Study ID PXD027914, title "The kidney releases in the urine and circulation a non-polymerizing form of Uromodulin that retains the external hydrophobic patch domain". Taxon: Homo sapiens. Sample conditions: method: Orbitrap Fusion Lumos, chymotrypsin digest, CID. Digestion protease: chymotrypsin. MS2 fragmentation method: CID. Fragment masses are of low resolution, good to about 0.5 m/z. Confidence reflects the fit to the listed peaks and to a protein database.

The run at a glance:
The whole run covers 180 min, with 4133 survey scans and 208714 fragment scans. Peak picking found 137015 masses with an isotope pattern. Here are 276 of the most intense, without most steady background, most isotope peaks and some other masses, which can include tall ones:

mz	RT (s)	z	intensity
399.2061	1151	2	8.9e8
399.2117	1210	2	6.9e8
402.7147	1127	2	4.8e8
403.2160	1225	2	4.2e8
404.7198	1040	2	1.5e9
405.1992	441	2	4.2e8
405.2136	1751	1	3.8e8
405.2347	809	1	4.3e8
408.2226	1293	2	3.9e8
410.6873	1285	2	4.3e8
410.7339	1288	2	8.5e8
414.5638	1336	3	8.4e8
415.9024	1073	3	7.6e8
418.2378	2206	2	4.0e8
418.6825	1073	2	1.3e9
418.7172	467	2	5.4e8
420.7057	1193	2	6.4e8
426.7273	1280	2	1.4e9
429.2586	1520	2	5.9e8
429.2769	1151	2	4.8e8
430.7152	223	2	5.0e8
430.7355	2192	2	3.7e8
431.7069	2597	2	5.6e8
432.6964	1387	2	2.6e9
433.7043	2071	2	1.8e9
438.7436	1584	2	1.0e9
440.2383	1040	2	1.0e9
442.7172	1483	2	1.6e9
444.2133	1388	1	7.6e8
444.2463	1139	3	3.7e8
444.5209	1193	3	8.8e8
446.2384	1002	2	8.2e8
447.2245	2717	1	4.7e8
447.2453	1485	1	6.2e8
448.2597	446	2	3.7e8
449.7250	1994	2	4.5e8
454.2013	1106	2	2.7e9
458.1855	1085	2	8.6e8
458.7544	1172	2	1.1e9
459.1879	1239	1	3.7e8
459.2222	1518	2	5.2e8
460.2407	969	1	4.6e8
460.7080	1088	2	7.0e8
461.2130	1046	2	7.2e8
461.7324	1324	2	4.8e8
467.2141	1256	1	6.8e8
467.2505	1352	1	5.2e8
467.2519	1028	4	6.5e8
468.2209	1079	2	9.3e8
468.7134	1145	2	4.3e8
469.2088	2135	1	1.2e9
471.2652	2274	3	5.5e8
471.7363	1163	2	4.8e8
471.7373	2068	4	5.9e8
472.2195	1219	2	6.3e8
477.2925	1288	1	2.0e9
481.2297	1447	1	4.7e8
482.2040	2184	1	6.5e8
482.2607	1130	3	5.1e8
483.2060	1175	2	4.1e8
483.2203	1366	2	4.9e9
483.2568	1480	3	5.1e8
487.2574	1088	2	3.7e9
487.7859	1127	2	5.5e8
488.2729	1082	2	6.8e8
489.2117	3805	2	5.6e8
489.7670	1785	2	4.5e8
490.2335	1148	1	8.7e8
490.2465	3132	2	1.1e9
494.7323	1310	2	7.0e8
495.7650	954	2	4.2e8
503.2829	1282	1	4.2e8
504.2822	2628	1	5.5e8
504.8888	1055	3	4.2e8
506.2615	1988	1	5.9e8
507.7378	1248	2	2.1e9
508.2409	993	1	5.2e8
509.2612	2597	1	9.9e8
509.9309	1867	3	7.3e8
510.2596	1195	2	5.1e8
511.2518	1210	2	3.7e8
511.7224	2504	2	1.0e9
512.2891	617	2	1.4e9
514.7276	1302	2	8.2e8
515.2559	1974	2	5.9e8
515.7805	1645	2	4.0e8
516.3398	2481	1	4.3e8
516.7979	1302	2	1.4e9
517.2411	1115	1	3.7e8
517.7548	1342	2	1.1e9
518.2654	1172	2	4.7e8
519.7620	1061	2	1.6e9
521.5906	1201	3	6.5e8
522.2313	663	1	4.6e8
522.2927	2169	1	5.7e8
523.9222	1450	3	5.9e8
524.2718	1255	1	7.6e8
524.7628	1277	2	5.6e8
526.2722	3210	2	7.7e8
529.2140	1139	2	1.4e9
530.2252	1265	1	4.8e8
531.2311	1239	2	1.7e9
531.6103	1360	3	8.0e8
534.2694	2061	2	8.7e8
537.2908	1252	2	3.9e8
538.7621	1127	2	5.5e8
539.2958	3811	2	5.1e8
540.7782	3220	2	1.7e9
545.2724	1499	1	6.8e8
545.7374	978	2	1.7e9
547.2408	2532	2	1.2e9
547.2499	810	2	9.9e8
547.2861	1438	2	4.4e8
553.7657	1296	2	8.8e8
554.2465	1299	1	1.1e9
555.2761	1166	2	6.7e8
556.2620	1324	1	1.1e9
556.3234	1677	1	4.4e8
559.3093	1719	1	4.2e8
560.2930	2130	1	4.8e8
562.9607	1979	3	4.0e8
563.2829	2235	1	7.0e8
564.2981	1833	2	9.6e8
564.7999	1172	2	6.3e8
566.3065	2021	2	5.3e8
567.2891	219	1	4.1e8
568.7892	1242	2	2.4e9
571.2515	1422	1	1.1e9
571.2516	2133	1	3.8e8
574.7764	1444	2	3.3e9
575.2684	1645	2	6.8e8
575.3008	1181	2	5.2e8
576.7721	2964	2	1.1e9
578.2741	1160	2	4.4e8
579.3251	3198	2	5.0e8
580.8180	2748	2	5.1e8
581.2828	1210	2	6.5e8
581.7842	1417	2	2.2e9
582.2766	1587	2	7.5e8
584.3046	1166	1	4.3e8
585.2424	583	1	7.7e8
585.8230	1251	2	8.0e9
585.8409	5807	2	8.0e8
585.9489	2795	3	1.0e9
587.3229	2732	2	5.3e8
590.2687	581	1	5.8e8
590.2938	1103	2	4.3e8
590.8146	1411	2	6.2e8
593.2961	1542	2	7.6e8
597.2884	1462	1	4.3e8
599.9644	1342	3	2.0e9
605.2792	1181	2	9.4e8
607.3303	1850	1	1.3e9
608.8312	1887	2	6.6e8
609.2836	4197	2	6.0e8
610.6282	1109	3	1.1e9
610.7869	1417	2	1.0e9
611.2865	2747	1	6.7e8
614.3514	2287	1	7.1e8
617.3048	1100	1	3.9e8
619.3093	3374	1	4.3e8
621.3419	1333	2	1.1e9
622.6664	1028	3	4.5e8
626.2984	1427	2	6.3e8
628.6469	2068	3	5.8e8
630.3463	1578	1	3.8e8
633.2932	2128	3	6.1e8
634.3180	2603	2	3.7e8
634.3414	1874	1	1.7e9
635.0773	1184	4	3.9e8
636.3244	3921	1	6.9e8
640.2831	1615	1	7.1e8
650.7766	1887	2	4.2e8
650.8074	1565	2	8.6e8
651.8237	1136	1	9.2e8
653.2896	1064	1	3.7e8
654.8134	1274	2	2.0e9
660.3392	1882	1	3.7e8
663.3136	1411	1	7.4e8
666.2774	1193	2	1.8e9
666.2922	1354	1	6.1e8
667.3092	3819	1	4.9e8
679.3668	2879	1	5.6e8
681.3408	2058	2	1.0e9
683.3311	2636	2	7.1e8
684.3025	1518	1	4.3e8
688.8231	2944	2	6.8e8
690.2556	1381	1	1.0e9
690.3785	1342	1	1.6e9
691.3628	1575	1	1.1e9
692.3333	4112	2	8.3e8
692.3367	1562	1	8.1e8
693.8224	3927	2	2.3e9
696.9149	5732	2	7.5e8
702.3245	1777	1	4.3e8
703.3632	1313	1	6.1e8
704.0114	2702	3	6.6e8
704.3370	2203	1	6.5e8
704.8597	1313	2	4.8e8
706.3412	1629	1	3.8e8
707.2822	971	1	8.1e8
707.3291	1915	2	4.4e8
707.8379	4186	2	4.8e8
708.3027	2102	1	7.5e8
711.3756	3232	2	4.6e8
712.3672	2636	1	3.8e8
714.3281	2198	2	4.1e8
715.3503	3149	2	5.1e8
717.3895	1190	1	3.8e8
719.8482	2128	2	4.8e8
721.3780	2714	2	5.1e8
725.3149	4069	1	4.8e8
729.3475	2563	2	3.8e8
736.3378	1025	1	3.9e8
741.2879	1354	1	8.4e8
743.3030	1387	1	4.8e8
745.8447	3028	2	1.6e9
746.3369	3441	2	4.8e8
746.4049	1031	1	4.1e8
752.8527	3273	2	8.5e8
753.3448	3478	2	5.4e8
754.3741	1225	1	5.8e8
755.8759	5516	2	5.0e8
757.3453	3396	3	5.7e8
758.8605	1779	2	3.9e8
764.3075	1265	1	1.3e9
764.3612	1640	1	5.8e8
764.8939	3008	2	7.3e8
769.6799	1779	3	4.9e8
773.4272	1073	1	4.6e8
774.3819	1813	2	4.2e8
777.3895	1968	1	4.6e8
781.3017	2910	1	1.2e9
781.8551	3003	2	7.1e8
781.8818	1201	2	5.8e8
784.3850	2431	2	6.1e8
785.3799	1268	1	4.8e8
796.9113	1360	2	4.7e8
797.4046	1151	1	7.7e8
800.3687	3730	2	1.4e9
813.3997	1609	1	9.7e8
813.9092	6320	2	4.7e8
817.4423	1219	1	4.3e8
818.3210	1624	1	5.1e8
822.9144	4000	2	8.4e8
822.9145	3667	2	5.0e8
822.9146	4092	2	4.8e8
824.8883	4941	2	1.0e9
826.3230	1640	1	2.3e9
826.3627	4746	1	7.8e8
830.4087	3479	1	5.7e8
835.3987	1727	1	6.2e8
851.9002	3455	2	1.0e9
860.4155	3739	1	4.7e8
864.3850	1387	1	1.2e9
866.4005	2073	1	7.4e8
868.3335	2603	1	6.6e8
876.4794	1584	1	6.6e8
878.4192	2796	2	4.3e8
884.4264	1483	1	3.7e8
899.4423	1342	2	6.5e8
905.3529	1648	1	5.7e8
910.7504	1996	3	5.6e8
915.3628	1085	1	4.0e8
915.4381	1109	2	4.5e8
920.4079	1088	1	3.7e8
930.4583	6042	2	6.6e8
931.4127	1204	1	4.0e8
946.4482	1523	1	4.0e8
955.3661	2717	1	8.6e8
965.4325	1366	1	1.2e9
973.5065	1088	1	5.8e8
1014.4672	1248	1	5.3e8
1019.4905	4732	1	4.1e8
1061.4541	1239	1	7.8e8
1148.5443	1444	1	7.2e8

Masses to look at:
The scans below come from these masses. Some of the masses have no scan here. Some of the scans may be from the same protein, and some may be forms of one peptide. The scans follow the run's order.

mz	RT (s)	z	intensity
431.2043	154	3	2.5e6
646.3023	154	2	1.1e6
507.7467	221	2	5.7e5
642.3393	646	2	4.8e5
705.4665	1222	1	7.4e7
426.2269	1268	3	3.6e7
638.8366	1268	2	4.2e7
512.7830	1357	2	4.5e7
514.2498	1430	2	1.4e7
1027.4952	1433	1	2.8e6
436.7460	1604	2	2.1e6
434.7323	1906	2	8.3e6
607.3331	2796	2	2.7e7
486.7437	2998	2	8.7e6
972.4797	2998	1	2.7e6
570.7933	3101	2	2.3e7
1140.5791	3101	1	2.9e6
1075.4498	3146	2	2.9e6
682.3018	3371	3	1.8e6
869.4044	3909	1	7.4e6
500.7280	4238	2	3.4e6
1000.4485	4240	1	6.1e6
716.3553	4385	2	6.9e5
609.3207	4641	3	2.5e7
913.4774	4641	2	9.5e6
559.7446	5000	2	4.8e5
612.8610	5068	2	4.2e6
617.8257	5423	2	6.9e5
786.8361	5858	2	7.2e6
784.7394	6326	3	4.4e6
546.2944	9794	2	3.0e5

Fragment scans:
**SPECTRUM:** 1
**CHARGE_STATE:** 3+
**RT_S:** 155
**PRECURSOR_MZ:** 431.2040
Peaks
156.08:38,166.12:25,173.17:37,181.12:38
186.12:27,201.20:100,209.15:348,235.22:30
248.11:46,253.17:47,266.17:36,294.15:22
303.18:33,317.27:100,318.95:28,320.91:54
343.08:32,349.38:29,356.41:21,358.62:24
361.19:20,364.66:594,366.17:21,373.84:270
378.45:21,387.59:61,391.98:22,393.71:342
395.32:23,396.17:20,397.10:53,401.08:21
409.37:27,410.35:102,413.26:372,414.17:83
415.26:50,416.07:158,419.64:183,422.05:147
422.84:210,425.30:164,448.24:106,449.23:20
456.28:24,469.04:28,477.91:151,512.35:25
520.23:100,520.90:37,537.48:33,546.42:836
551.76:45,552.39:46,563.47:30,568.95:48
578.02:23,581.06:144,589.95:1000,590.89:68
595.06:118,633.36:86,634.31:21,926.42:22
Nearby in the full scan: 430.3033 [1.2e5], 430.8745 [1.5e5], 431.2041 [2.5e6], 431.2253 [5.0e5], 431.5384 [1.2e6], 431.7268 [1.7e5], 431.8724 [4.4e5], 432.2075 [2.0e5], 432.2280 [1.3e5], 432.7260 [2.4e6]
Ions assigned:
y1: 156.08
a2: 173.17
b2: 201.20
y2: 253.17
y8(3+): 364.66
y9(3+): 393.71
parent-H2O(3+): 425.30
b7(2+): 456.28
y7(2+): 477.91
b8(2+): 520.23
y8(2+): 546.42
b9(2+): 568.95
y9(2+): 589.95
Assignment: ISHREC(+57.02)QQPH (99%)
From: Urokinase-type plasminogen activator (PLAU, P00749)

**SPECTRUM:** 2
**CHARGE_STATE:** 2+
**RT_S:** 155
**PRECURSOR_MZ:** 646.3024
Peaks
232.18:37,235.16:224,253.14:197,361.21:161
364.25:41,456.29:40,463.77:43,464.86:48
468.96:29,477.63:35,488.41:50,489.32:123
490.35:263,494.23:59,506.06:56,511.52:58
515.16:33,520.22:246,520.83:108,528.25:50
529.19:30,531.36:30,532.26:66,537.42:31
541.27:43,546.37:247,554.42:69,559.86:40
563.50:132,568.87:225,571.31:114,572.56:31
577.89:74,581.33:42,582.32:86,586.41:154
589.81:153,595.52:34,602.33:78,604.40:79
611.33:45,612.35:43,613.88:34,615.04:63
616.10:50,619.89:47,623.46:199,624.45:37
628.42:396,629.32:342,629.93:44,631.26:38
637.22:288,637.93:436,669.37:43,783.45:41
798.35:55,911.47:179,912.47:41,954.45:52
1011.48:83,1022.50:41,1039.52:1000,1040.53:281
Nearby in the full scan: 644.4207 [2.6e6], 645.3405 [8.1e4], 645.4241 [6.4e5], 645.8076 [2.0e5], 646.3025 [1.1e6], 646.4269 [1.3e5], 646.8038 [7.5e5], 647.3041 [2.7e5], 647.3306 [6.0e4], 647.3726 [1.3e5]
The same neutral mass as scan 1, in a different charge state and at about the same time. Recurring here: scan 1's b8(2+), b9(2+), y2, y8(2+) and y9(2+).
Ions assigned:
y2-H2O: 235.16
y2: 253.14
y3-NH3: 364.25
b4: 494.23
b8(2+): 520.22
y8(2+): 546.37
b9(2+): 568.87
y9(2+): 589.81
b5: 623.46
b5 iso1: 624.45
parent-H2O(2+): 637.22
y5: 669.37
b6: 783.45
y6: 798.35
b7: 911.47
b7 iso1: 912.47
y7: 954.45
a8: 1011.48
b8-NH3: 1022.50
b8: 1039.52
b8 iso1: 1040.53
Assignment: ISHREC(+57.02)QQPH (99%)
From: Urokinase-type plasminogen activator (PLAU, P00749)

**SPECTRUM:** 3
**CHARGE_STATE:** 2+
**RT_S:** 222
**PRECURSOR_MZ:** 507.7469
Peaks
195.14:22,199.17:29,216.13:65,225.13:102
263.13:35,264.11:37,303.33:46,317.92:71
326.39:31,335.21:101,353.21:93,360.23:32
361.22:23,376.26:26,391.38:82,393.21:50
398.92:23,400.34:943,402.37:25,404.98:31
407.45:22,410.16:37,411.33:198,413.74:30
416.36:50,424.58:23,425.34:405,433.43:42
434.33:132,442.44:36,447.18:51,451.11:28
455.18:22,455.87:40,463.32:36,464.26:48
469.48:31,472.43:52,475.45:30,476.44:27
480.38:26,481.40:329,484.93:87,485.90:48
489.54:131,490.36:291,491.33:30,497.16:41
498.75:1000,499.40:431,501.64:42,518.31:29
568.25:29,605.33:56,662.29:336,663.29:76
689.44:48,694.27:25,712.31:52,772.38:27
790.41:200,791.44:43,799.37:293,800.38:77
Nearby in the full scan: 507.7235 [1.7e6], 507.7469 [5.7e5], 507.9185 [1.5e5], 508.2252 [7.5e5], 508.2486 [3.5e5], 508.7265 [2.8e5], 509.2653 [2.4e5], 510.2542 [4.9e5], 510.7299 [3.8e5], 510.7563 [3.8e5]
Ions assigned:
b2: 225.13
parent-H2O(2+): 498.75
y6: 689.44
b6-H2O: 694.27
b6: 712.31
y7-H2O: 772.38
y7: 790.41
y7 iso1: 791.44
Assignment: SHTKEENGL (90%)
From: Urokinase-type plasminogen activator (PLAU, P00749)

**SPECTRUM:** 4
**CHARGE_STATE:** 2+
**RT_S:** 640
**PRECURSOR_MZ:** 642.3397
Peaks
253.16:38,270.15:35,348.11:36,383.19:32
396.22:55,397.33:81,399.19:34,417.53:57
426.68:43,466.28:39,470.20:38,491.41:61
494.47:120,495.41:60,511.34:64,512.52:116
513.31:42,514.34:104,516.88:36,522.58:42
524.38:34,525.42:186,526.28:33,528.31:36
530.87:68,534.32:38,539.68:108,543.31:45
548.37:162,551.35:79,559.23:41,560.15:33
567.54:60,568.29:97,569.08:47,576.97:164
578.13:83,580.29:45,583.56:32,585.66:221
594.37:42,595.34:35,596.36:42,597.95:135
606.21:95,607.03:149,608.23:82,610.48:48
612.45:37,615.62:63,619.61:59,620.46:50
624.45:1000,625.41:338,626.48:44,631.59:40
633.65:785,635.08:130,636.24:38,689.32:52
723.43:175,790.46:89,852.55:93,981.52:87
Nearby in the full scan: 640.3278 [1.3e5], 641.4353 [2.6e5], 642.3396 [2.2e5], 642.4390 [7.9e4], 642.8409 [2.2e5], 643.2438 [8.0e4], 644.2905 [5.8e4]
Compared with scan 3, this peptide measures about 269.19 Da heavier. Shared peaks include scan 3's y6 and y7. Moved by the same mass: that scan's b2 to 494.47 (b4 here), b6 to 981.52 (b8 here).
Ions assigned:
b2-NH3: 253.16
b2: 270.15
a4: 466.28
b4: 494.47
y5-H2O: 543.31
b9(2+): 548.37
b10(2+) or y10-H2O(2+): 576.97
parent-H2O(2+): 633.65
y6: 689.32
b6: 723.43
y7: 790.46
b7: 852.55
b8: 981.52
Assignment: IRSHTKEENGL (99%)
From: Urokinase-type plasminogen activator (PLAU, P00749)

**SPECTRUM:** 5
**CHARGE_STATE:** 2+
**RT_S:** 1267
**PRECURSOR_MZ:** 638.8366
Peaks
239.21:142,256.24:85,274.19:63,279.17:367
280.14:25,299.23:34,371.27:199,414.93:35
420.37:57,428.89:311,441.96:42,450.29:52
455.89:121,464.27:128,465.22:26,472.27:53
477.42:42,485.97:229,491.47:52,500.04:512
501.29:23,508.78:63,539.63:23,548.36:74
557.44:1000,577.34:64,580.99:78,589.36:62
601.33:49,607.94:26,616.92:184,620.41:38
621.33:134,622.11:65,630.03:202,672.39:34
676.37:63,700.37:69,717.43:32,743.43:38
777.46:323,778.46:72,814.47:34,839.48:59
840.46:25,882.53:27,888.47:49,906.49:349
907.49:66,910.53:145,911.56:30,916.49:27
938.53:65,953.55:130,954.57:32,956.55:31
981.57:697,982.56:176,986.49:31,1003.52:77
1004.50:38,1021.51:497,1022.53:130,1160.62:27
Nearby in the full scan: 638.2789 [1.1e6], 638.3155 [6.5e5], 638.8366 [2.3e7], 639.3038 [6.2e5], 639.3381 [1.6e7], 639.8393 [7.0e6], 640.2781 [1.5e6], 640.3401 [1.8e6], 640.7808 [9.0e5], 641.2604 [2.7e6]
Ions assigned:
b2-NH3: 239.21
b2: 256.24
y2: 279.17
b3: 371.27
b7(2+): 428.89
b8(2+): 464.27
a4: 472.27
b9(2+): 500.04
y5: 577.34
y10(2+): 589.36
b5: 601.33
parent-H2O(2+): 630.03
a6: 672.39
y6: 676.37
b6: 700.37
y7: 777.46
y7 iso1: 778.46
b7-NH3: 839.48
b7-NH3 iso1: 840.46
y8-H2O: 888.47
y8: 906.49
y8 iso1: 907.49
b8-NH3: 910.53
b8-NH3 iso1: 911.56
b9-NH3: 981.57
b9-NH3 iso1: 982.56
y9-H2O: 1003.52
y9: 1021.51
y9 iso1: 1022.53
y10-NH3: 1160.62
Assignment: VRDETVRAAPY (99%)
From: Phosphatidylcholine-sterol acyltransferase (LCAT, P04180)

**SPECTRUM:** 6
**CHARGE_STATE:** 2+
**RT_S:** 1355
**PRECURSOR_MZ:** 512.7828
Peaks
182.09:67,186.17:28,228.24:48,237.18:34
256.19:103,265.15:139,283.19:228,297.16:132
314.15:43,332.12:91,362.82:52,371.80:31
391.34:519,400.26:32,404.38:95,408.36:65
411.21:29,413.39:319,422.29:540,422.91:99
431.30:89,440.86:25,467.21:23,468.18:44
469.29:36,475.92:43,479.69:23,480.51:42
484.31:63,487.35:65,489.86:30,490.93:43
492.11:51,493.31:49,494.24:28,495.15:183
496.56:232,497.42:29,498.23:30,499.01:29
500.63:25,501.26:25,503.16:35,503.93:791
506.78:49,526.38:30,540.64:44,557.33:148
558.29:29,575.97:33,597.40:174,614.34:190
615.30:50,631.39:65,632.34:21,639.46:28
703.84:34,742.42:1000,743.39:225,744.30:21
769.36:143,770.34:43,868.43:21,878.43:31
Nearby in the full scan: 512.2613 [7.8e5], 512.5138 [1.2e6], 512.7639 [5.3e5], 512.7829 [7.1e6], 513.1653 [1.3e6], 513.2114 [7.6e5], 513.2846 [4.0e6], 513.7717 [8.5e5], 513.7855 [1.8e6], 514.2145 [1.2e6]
Ions assigned:
y1: 182.09
a2: 228.24
b2: 256.19
y2-H2O: 265.15
y2: 283.19
y3: 411.21
b8-H2O(2+): 413.39
b8(2+): 422.29
y4: 468.18
parent-H2O(2+): 503.93
b5: 557.33
b5 iso1: 558.29
b6-NH3 or y5-H2O: 597.40
b6: 614.34
b7: 742.42
b7 iso1: 743.39
y7: 769.36
y7 iso1: 770.34
y8: 868.43
Assignment: RVPGFGKTY (99%)
From: Phosphatidylcholine-sterol acyltransferase (LCAT, P04180)

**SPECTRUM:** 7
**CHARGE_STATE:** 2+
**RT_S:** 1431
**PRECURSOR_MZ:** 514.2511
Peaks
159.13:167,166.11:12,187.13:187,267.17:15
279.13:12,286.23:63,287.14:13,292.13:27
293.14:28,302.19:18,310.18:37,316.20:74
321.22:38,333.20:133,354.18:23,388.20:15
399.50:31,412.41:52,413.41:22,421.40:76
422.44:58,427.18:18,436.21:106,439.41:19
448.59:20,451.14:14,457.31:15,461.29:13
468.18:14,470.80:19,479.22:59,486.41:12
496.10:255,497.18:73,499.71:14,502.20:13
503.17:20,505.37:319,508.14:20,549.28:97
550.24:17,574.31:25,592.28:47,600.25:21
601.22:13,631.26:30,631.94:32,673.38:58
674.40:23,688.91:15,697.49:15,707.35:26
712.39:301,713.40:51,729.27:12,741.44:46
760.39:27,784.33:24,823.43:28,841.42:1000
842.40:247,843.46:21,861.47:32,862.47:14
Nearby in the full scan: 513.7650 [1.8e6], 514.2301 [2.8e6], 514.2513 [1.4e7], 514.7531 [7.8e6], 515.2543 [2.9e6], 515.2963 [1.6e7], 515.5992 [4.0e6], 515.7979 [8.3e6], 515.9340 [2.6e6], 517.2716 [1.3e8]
Ions assigned:
a2: 159.13
b2: 187.13
b3: 316.20
y3: 321.22
y7(2+): 421.40
y4: 436.21
b4: 479.22
parent-H2O(2+): 505.37
y5: 549.28
y5 iso1: 550.24
b5-H2O: 574.31
b5: 592.28
b6: 707.35
y6: 712.39
y6 iso1: 713.40
y7-H2O: 823.43
y7: 841.42
y7 iso1: 842.40
Assignment: SVEYLDSSK (99%)
From: Phosphatidylcholine-sterol acyltransferase (LCAT, P04180)

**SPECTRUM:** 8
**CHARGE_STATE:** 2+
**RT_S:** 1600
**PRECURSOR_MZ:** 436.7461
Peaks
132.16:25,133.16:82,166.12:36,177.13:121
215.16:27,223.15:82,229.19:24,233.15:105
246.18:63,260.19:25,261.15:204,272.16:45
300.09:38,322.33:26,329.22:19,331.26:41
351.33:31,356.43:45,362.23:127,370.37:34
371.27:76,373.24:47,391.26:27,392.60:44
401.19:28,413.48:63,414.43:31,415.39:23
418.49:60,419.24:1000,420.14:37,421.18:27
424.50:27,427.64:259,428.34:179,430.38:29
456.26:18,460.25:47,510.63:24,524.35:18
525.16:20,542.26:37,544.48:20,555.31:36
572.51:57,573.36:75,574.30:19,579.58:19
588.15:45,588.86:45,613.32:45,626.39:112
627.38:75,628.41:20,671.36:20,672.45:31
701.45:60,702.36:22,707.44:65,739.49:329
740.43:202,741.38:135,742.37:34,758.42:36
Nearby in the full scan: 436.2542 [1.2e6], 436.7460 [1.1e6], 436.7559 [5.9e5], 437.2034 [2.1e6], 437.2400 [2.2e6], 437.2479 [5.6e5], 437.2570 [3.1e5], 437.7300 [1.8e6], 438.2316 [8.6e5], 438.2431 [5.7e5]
Ions assigned:
y1: 132.16
y2: 260.19
a3: 272.16
b3: 300.09
y3: 331.26
b7-H2O(2+): 362.23
parent-H2O(2+): 427.64
y4: 460.25
b5-H2O: 524.35
b5-NH3: 525.16
b5: 542.26
y5: 573.36
y5 iso1: 574.30
b6: 613.32
y6: 701.45
y6 iso1: 702.36
Assignment: GNQLEAKL (99%)
From: Phosphatidylcholine-sterol acyltransferase (LCAT, P04180) (or a close relative)

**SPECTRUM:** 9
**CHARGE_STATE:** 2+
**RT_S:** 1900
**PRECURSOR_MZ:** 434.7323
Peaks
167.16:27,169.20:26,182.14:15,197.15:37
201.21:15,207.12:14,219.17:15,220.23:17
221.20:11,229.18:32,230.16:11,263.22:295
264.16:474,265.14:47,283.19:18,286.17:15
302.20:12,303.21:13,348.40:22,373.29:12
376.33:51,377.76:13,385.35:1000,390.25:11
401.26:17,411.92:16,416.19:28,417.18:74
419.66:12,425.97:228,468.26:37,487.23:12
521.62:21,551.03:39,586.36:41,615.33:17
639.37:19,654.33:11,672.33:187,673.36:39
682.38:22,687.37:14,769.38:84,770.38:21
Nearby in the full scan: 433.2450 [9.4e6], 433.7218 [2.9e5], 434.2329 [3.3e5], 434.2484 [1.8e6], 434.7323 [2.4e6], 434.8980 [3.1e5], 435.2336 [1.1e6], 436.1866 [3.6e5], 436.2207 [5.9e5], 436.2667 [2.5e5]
Relative to scan 6, this peptide measures about 156.10 Da lighter. The peaks in common include scan 6's y4 and y7. Shifted by that mass: that scan's b7 to 586.36 (b6 here).
Ions assigned:
a2: 169.20
b2: 197.15
y7-H2O(2+): 376.33
y7(2+): 385.35
parent-H2O(2+): 425.97
y4: 468.26
b6: 586.36
y6: 672.33
y6 iso1: 673.36
y7: 769.38
y7 iso1: 770.38
Assignment: VPGFGKTY (99%)
From: Phosphatidylcholine-sterol acyltransferase (LCAT, P04180)

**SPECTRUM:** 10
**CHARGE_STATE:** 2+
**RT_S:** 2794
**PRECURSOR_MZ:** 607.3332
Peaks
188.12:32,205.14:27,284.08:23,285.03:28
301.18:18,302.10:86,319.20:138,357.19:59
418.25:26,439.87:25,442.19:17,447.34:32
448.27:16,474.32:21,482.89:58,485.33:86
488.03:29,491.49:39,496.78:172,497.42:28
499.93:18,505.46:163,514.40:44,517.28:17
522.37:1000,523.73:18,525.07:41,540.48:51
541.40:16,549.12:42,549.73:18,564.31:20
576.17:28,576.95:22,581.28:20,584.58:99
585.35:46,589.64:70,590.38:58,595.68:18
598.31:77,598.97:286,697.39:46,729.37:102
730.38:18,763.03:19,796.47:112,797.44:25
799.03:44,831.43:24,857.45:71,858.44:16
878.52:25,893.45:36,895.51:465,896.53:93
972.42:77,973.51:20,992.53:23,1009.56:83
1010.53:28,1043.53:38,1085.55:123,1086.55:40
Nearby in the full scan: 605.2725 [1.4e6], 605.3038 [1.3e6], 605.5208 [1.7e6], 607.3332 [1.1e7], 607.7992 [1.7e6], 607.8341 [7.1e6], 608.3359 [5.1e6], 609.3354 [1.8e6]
Ions assigned:
y1-NH3: 188.12
y1: 205.14
y2-H2O: 301.18
y2-NH3: 302.10
y2: 319.20
b3: 357.19
y3: 418.25
b4: 485.33
b9(2+): 505.46
y4: 517.28
b5-H2O: 564.31
parent-H2O(2+): 598.31
b6: 697.39
y6: 729.37
y6 iso1: 730.38
b7: 796.47
b7 iso1: 797.44
y7: 857.45
y7 iso1: 858.44
b8-NH3: 878.52
b8: 895.51
b8 iso1: 896.53
y8: 972.42
y8 iso1: 973.51
b9-NH3: 992.53
b9: 1009.56
b9 iso1: 1010.53
y9: 1085.55
y9 iso1: 1086.55
Assignment: KLDKPDVVNW (99%)
From: Phosphatidylcholine-sterol acyltransferase (LCAT, P04180)

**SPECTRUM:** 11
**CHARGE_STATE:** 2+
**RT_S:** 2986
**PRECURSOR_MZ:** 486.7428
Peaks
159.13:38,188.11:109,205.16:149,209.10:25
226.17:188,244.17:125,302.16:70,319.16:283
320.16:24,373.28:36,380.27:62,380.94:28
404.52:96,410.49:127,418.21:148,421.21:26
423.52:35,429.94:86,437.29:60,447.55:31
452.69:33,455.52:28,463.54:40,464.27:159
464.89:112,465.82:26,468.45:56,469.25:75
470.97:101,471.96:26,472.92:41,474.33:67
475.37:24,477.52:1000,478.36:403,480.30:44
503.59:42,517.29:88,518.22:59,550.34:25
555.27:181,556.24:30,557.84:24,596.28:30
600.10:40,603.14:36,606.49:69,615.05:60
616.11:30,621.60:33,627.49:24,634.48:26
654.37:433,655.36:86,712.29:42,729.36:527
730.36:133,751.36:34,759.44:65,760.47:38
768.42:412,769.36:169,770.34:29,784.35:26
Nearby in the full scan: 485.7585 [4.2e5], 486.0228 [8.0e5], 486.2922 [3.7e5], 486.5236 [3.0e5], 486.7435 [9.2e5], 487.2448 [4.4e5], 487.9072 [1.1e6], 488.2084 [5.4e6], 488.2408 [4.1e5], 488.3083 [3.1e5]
Compared with scan 10, the neutral mass is about 241.18 Da lighter. Recurring here: that scan's y1, y2, y3, y4 and y6. Moved by the same mass: that scan's b4 to 244.17 (b2 here), b7 to 555.27 (b5 here), b8 to 654.37 (b6 here), b9 to 768.42 (b7 here).
Ions assigned:
immonium W: 159.13
y1-NH3: 188.11
y1: 205.16
b2-H2O: 226.17
b2: 244.17
y2-NH3: 302.16
y2: 319.16
y3: 418.21
parent-H2O(2+): 477.52
y4: 517.29
b5: 555.27
b5 iso1: 556.24
b6: 654.37
b6 iso1: 655.36
y6: 729.36
y6 iso1: 730.36
b7-NH3: 751.36
b7: 768.42
b7 iso1: 769.36
Assignment: DKPDVVNW (95%)
From: Phosphatidylcholine-sterol acyltransferase (LCAT, P04180)

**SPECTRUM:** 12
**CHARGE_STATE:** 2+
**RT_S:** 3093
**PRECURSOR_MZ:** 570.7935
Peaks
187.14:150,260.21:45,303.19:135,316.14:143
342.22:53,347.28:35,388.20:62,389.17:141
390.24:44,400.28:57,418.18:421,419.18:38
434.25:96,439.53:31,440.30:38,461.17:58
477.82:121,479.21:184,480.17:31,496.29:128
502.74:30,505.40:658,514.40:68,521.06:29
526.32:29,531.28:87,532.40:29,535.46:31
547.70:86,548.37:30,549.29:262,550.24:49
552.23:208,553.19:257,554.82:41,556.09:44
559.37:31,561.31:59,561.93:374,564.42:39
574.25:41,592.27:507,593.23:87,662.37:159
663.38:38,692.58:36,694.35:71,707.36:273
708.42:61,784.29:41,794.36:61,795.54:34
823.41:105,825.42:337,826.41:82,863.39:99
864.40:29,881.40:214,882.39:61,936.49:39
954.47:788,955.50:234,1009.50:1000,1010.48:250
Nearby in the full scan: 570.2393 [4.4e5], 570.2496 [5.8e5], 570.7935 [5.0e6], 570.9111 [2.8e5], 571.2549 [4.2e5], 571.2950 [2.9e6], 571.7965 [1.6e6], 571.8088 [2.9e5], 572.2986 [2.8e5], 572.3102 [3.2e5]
Relative to scan 7, the neutral mass is about 113.08 Da heavier. Shared peaks include that scan's b2, b3, b4, b5 and b6. Shifted by that mass: scan 7's y3 to 434.25 (y4 here), y4 to 549.29 (y5 here), y5 to 662.37 (y6 here), y6 to 825.42 (y7 here), y7 to 954.47 (y8 here).
Ions assigned:
b2: 187.14
y2: 260.21
b3: 316.14
y3: 347.28
y4: 434.25
b4-H2O: 461.17
y8(2+): 477.82
b4: 479.21
b4 iso1: 480.17
b9(2+): 505.40
y5-H2O: 531.28
y5-H2O iso1: 532.40
y5: 549.29
y5 iso1: 550.24
parent-H2O(2+): 561.93
b5-H2O: 574.25
b5: 592.27
b5 iso1: 593.23
y6: 662.37
y6 iso1: 663.38
b6: 707.36
b6 iso1: 708.42
b7: 794.36
b7 iso1: 795.54
y7: 825.42
y7 iso1: 826.41
b8-H2O: 863.39
b8-H2O iso1: 864.40
b8: 881.40
b8 iso1: 882.39
y8-H2O: 936.49
y8: 954.47
y8 iso1: 955.50
b9: 1009.50
b9 iso1: 1010.48
Assignment: SVEYLDSSKL (99%)
From: Phosphatidylcholine-sterol acyltransferase (LCAT, P04180)

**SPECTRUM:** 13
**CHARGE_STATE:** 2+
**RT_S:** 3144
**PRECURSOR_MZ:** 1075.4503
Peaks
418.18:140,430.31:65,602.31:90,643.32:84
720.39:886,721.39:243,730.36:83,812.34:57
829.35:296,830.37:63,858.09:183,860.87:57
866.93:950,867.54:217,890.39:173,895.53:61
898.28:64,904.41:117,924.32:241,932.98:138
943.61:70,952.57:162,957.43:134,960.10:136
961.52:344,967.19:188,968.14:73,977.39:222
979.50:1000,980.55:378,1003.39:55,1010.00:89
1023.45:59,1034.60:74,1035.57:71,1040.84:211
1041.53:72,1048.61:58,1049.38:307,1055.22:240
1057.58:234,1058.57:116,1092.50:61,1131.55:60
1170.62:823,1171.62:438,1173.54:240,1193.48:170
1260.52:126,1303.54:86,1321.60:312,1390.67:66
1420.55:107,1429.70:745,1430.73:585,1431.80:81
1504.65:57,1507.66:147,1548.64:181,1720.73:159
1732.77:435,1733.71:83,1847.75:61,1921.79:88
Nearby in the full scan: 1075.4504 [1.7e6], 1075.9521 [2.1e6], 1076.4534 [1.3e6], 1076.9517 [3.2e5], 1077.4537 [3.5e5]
Ions assigned:
b4: 418.18
y5: 430.31
y7: 602.31
b6: 643.32
y8: 730.36
b7-NH3: 812.34
b7: 829.35
b7 iso1: 830.37
y16-H2O(2+): 858.09
b15(2+): 860.87
y16(2+): 866.93
y9: 890.39
b16(2+): 904.41
b17(2+): 932.98
b8: 957.43
y18(2+): 960.10
b18(2+): 961.52
y10: 977.39
b19(2+): 1010.00
b9-NH3: 1041.53
y11: 1092.50
b10: 1173.54
y12: 1193.48
b11: 1260.52
y13-H2O: 1303.54
y13: 1321.60
b12: 1420.55
y14: 1507.66
b13: 1548.64
b15: 1720.73
y16: 1732.77
y16 iso1: 1733.71
b18: 1921.79
Assignment: C(+57.02)AADPQWKTDSC(+57.02)QGDSGGPL (99%)
From: Urokinase-type plasminogen activator (PLAU, P00749)

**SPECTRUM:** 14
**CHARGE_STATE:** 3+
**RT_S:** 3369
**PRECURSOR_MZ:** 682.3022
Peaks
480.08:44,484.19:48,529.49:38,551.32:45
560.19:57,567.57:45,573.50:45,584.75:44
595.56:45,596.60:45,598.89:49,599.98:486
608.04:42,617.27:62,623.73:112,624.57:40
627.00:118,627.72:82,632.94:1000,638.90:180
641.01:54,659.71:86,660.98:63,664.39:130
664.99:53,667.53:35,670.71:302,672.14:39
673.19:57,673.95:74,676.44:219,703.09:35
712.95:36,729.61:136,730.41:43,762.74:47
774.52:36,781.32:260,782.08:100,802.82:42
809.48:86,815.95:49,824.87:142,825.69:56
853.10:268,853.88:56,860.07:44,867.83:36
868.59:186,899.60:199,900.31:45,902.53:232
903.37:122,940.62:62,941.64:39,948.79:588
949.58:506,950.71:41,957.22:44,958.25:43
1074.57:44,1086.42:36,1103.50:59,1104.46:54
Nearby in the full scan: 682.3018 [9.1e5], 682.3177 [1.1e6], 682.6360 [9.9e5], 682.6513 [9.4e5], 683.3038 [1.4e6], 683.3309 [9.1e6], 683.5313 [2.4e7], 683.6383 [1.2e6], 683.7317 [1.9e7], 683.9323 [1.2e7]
Ions assigned:
b13(2+): 659.71
parent-H2O(3+): 676.44
b16(2+): 781.32
b17(2+): 824.87
b18(2+): 868.59
b19(2+): 948.79
y11: 1086.42
Assignment: GSRVTDVMIC(+57.02)AGASGVSSC(+57.02)M (99%)
From: Chymotrypsinogen B (P00767, Bos taurus), a common contaminant

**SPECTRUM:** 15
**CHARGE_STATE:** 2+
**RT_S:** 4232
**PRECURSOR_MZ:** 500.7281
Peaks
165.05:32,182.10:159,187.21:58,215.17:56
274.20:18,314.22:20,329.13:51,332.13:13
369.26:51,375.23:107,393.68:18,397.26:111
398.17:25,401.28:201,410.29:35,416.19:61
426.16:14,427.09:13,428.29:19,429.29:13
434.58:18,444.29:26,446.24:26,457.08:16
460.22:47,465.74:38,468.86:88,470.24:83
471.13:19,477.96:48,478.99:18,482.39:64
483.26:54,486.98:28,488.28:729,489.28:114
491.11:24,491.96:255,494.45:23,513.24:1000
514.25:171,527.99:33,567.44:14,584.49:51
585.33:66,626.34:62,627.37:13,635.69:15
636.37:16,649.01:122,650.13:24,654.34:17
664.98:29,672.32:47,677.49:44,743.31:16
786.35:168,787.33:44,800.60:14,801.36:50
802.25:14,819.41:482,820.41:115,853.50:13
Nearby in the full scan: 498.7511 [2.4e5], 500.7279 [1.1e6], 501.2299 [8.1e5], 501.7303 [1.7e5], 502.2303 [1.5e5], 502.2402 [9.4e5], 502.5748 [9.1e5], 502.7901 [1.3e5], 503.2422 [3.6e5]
Ions assigned:
y1-NH3: 165.05
y1: 182.10
a2: 187.21
b2: 215.17
y2: 329.13
b3: 375.23
y3: 416.19
b4-H2O: 470.24
b4-H2O iso1: 471.13
b4: 488.28
b4 iso1: 489.28
parent-H2O(2+): 491.96
y4: 513.24
y4 iso1: 514.25
b5: 585.33
y5: 626.34
y5 iso1: 627.37
b6: 672.32
y6: 786.35
y6 iso1: 787.33
b7-H2O: 801.36
b7-H2O iso1: 802.25
b7: 819.41
b7 iso1: 820.41
Assignment: TIC(+57.02)LPSM(+15.99)Y (99%)
From: Urokinase-type plasminogen activator (PLAU, P00749)

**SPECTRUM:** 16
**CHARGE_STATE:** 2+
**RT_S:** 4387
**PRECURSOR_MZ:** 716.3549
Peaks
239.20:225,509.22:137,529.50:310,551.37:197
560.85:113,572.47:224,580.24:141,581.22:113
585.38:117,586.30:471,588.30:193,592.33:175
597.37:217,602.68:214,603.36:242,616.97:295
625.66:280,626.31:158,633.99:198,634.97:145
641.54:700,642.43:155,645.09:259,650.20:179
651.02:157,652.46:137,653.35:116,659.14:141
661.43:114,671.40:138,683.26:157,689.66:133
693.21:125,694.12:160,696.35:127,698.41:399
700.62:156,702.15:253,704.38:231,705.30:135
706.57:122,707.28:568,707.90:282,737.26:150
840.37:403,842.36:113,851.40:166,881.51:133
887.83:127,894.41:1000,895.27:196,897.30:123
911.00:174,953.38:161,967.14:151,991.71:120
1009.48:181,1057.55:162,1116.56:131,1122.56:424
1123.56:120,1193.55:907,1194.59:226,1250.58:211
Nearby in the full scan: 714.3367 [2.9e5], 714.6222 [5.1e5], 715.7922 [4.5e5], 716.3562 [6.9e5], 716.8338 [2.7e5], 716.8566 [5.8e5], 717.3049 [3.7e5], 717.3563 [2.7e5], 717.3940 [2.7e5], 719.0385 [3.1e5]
Against scan 12, the neutral mass is about 291.12 Da heavier. Shared peaks include scan 12's b5 and b9. Shifted by that mass: that scan's y2 to 551.37 (y5 here), y5 to 840.37 (y8 here), y6 to 953.38 (y9 here), y7 to 1116.56 (y10 here).
Ions assigned:
y2: 239.20
y5: 551.37
b5: 592.33
y8: 840.37
y9: 953.38
b9: 1009.48
y10: 1116.56
b10: 1122.56
b10 iso1: 1123.56
b11: 1193.55
b11 iso1: 1194.59
b12: 1250.58
Assignment: SVEYLDSSKLAGY (99%)
From: Phosphatidylcholine-sterol acyltransferase (LCAT, P04180)

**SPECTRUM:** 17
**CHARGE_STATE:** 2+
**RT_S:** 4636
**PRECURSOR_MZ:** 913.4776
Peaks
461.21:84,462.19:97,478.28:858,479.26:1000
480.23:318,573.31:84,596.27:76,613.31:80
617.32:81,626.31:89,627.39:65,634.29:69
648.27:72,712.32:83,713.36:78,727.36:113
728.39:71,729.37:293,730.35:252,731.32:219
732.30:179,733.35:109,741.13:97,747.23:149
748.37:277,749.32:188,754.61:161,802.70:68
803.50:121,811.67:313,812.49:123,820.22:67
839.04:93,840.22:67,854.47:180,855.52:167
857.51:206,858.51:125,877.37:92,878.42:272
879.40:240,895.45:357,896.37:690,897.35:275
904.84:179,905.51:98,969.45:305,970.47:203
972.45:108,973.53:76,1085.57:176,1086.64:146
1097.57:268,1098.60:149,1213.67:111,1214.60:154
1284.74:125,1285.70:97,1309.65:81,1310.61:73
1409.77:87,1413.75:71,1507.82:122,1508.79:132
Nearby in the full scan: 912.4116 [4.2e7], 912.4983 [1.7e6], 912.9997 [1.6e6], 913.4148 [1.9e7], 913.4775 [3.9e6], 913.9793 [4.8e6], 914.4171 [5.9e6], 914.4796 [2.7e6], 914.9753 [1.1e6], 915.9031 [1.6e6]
Against scan 10, the neutral mass is about 612.29 Da heavier. Shared peaks include scan 10's y6, y7, y8 and y9. Shifted by that mass, divided by the ion's charge: that scan's b3 to 969.45 (b9 here), b4 to 1097.57 (b10 here), b6 to 1309.65 (b12 here), b8 to 1507.82 (b14 here), b9(2+) to 811.67 (b15(2+) here).
Ions assigned:
b6-NH3: 596.27
b6: 613.31
y6-NH3: 712.32
y6: 729.37
b15(2+): 811.67
b8: 854.47
y7: 857.51
y7 iso1: 858.51
b9: 969.45
b9 iso1: 970.47
y8: 972.45
y8 iso1: 973.53
y9: 1085.57
y9 iso1: 1086.64
b10: 1097.57
b10 iso1: 1098.60
y10: 1213.67
y11: 1284.74
y11 iso1: 1285.70
b12: 1309.65
b12 iso1: 1310.61
y12: 1413.75
b14: 1507.82
y13-H2O: 1508.79
Assignment: GNQLEAKLDKPDVVNW (99%)
From: Phosphatidylcholine-sterol acyltransferase (LCAT, P04180)

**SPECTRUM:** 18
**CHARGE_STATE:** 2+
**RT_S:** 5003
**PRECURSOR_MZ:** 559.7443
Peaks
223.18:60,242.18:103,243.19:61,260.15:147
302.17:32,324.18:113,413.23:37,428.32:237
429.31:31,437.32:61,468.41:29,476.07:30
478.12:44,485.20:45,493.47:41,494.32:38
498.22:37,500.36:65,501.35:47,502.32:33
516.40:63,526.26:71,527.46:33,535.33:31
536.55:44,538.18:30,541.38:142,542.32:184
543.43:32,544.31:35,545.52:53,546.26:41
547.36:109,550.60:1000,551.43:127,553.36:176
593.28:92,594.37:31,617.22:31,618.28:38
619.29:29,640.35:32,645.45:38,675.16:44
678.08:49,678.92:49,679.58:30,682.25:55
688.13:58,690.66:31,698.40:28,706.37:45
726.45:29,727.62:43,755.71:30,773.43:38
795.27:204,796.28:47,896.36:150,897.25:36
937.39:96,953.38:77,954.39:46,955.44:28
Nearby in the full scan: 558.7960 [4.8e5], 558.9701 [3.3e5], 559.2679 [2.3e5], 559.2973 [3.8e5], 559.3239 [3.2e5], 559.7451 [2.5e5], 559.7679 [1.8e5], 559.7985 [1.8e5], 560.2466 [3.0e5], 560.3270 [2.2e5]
Ions assigned:
y2: 223.18
y3: 324.18
y4: 437.32
b5-H2O: 535.33
parent-H2O(2+): 550.60
b5: 553.36
b6: 682.25
y6: 726.45
b7: 795.27
b7 iso1: 796.28
b8: 896.36
b8 iso1: 897.25
Assignment: FGTSC(+57.02)EITGF (99%)
From: Urokinase-type plasminogen activator (PLAU, P00749)

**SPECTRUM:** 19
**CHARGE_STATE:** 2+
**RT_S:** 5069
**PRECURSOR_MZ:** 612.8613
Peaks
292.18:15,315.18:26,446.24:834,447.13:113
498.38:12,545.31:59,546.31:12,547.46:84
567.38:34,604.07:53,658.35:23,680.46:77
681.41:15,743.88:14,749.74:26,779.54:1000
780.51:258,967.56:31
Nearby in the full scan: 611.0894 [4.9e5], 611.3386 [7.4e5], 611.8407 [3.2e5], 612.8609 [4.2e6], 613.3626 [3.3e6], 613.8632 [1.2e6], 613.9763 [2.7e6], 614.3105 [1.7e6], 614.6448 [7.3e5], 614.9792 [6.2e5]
Ions assigned:
y2: 292.18
y4: 446.24
y4 iso1: 447.13
y5: 545.31
y5 iso1: 546.31
b10(2+): 547.46
b5: 567.38
parent-H2O(2+): 604.07
y6: 658.35
b6: 680.46
b6 iso1: 681.41
b7: 779.54
b7 iso1: 780.51
y9: 967.56
Assignment: TRPVILVPGC(+57.02)L (99%)
From: Phosphatidylcholine-sterol acyltransferase (LCAT, P04180)

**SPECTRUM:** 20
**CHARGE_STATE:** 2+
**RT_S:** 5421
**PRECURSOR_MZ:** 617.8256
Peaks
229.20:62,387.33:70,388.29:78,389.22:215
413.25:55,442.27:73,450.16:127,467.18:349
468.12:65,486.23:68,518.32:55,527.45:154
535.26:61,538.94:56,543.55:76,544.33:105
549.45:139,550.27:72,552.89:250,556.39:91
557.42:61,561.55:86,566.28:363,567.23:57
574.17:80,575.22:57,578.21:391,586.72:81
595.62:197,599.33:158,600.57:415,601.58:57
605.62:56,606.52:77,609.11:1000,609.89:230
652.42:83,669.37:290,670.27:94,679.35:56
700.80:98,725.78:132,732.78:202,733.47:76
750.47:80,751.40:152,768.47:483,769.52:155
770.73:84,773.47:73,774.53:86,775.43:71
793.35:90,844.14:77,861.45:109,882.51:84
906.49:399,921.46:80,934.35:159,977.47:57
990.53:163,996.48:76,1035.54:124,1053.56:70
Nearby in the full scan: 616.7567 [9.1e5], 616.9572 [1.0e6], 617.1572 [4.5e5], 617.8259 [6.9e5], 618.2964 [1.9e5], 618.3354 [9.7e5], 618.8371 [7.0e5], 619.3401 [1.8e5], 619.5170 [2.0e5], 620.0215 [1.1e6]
Ions assigned:
b4: 442.27
y4-NH3: 450.16
y4: 467.18
y4 iso1: 468.12
b5: 556.39
y5: 566.28
y5 iso1: 567.23
parent-H2O(2+): 609.11
b6-NH3: 652.42
b6: 669.37
b6 iso1: 670.27
y6: 679.35
b7-H2O: 750.47
b7-NH3: 751.40
b7: 768.47
b7 iso1: 769.52
y7: 793.35
b8: 882.51
y8: 921.46
b9: 996.48
b10-H2O: 1035.54
b10: 1053.56
Assignment: TLVQNLVNNGY (99%)
From: Phosphatidylcholine-sterol acyltransferase (LCAT, P04180)

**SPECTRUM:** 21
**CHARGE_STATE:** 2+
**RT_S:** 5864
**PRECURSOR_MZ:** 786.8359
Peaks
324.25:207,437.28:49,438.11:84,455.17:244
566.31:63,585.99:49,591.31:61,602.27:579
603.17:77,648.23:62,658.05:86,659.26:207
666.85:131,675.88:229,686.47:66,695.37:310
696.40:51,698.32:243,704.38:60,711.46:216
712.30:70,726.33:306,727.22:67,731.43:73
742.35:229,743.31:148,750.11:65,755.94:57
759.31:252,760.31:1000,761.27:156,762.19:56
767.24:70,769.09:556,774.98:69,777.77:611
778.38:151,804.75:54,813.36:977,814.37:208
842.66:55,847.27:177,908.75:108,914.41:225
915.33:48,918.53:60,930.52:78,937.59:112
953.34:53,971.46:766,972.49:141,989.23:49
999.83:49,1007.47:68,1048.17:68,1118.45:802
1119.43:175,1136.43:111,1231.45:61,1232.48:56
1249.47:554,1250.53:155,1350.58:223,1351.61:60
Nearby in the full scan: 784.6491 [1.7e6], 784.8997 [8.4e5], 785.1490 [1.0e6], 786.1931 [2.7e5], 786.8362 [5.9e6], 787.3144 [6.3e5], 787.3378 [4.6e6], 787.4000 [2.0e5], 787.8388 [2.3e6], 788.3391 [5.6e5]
Against scan 18, the neutral mass is about 454.18 Da heavier. Recurring here: scan 18's y3 and y6. Shifted by that mass: scan 18's b5 to 1007.47 (b9 here), b6 to 1136.43 (b10 here), b7 to 1249.47 (b11 here), b8 to 1350.58 (b12 here).
Ions assigned:
y3: 324.25
b4-NH3: 438.11
b4: 455.17
y5: 566.31
b5: 602.27
b5 iso1: 603.17
b6: 659.26
y6: 726.33
y6 iso1: 727.22
b7-H2O: 742.35
b7: 760.31
b7 iso1: 761.27
parent-H2O(2+): 777.77
y7: 813.36
y7 iso1: 814.37
b8: 847.27
y8: 914.41
y8 iso1: 915.33
y9-H2O: 953.34
y9: 971.46
y9 iso1: 972.49
b9: 1007.47
y10: 1118.45
b10: 1136.43
b11-H2O: 1231.45
b11: 1249.47
b11 iso1: 1250.53
b12: 1350.58
b12 iso1: 1351.61
Assignment: NDPQFGTSC(+57.02)EITGF (99%)
From: Urokinase-type plasminogen activator (PLAU, P00749)

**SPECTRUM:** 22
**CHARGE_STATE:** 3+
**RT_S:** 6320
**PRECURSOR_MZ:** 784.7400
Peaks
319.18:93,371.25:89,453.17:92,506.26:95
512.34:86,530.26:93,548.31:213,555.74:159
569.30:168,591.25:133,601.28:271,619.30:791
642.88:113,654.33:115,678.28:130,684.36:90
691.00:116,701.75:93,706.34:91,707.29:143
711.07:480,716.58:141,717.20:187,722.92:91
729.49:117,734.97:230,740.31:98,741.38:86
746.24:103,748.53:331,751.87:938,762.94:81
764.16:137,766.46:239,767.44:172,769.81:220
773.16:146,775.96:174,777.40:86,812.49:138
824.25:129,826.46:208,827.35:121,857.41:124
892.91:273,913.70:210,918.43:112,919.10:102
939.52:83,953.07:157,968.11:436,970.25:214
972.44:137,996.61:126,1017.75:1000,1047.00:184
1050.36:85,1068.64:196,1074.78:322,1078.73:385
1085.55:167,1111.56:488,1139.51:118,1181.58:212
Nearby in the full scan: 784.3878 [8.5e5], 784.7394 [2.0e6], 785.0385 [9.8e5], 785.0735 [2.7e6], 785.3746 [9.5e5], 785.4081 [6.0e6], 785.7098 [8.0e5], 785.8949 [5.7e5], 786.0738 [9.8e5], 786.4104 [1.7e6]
Compared with scan 17, the neutral mass is about 526.26 Da heavier. Shared peaks include that scan's y6, y7, y8 and y9. Shifted by that mass, divided by the ion's charge: scan 17's b6 to 1139.51 (b11 here), b15(2+) to 1074.78 (b20(2+) here).
Ions assigned:
y2: 319.18
y11(2+): 642.88
b13(2+): 691.00
y12(2+): 707.29
y6: 729.49
b14(2+): 748.53
y20(3+): 751.87
y13(2+): 764.16
b15(2+): 812.49
b8: 826.46
b8 iso1: 827.35
y7: 857.41
y16(2+): 913.70
b17(2+): 918.43
b9: 939.52
b18(2+): 968.11
y17(2+): 970.25
y8: 972.44
b19(2+): 1017.75
b20(2+): 1074.78
y19(2+): 1078.73
y9: 1085.55
b11: 1139.51
Assignment: VPGC(+57.02)LGNQLEAKLDKPDVVNW (99%)
From: Phosphatidylcholine-sterol acyltransferase (LCAT, P04180)

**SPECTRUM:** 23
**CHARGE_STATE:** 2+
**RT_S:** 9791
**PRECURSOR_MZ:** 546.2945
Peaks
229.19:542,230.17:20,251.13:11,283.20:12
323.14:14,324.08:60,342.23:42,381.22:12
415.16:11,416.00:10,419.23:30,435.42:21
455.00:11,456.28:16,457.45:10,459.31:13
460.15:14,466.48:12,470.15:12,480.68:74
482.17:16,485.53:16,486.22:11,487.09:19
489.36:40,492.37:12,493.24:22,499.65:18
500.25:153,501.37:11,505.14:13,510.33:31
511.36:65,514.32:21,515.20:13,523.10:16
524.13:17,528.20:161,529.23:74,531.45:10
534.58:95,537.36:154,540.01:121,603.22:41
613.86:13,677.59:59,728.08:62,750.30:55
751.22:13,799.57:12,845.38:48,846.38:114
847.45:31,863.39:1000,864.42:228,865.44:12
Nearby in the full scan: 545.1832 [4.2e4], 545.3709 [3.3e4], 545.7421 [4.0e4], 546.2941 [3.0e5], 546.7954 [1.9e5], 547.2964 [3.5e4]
Ions assigned:
y2 or b2: 229.19
y4: 489.36
parent-H2O(2+): 537.36
b5: 603.22
b7-NH3 or y7-NH3: 846.38
y7 or b7: 863.39
Assignment: LDLNM(+15.99)FLPL (99%)
From: Phosphatidylcholine-sterol acyltransferase (LCAT, P04180)

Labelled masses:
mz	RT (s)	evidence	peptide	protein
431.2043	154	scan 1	ISHREC(+57.02)QQPH	PLAU
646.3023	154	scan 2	ISHREC(+57.02)QQPH	PLAU
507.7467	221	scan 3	SHTKEENGL	PLAU
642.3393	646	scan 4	IRSHTKEENGL	PLAU
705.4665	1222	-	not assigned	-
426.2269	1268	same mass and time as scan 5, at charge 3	VRDETVRAAPY	LCAT
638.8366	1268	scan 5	VRDETVRAAPY	LCAT
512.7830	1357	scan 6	RVPGFGKTY	LCAT
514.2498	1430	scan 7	SVEYLDSSK	LCAT
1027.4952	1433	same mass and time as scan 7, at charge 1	SVEYLDSSK	LCAT
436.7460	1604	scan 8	GNQLEAKL	LCAT (or a close relative)
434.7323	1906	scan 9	VPGFGKTY	LCAT
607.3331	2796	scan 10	KLDKPDVVNW	LCAT
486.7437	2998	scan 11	DKPDVVNW	LCAT
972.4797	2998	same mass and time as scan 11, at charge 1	DKPDVVNW	LCAT
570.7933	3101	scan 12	SVEYLDSSKL	LCAT
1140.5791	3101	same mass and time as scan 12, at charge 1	SVEYLDSSKL	LCAT
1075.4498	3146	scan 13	C(+57.02)AADPQWKTDSC(+57.02)QGDSGGPL	PLAU
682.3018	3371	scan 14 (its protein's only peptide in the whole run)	GSRVTDVMIC(+57.02)AGASGVSSC(+57.02)M	Chymotrypsinogen B (P00767) of Bos taurus, a contaminant (rests on one peptide)
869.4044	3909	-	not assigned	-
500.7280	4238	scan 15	TIC(+57.02)LPSM(+15.99)Y	PLAU
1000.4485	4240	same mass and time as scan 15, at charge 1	TIC(+57.02)LPSM(+15.99)Y	PLAU
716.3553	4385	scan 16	SVEYLDSSKLAGY	LCAT
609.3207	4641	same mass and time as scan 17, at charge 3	GNQLEAKLDKPDVVNW	LCAT
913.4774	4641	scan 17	GNQLEAKLDKPDVVNW	LCAT
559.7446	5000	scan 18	FGTSC(+57.02)EITGF	PLAU
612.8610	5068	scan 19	TRPVILVPGC(+57.02)L	LCAT
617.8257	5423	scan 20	TLVQNLVNNGY	LCAT
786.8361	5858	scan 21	NDPQFGTSC(+57.02)EITGF	PLAU
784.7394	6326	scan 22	VPGC(+57.02)LGNQLEAKLDKPDVVNW	LCAT
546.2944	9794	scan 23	LDLNM(+15.99)FLPL	LCAT

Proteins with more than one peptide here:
- Scans 1, 2, 3, 4, 13, 15, 18 and 21: 7 peptides of Urokinase-type plasminogen activator (PLAU, P00749). These scans cover residues 297-318, 340-349, 361-380 and 419-429 of its 431 residues.
- Scans 5, 6, 7, 8, 9, 10, 11, 12, 16, 17, 19, 20, 22 and 23: 14 peptides of Phosphatidylcholine-sterol acyltransferase (LCAT, P04180). These scans cover residues 46-72, 86-94, 123-144 and 147-168 of its 440 residues. 1 of the peptides could also come from a close relative.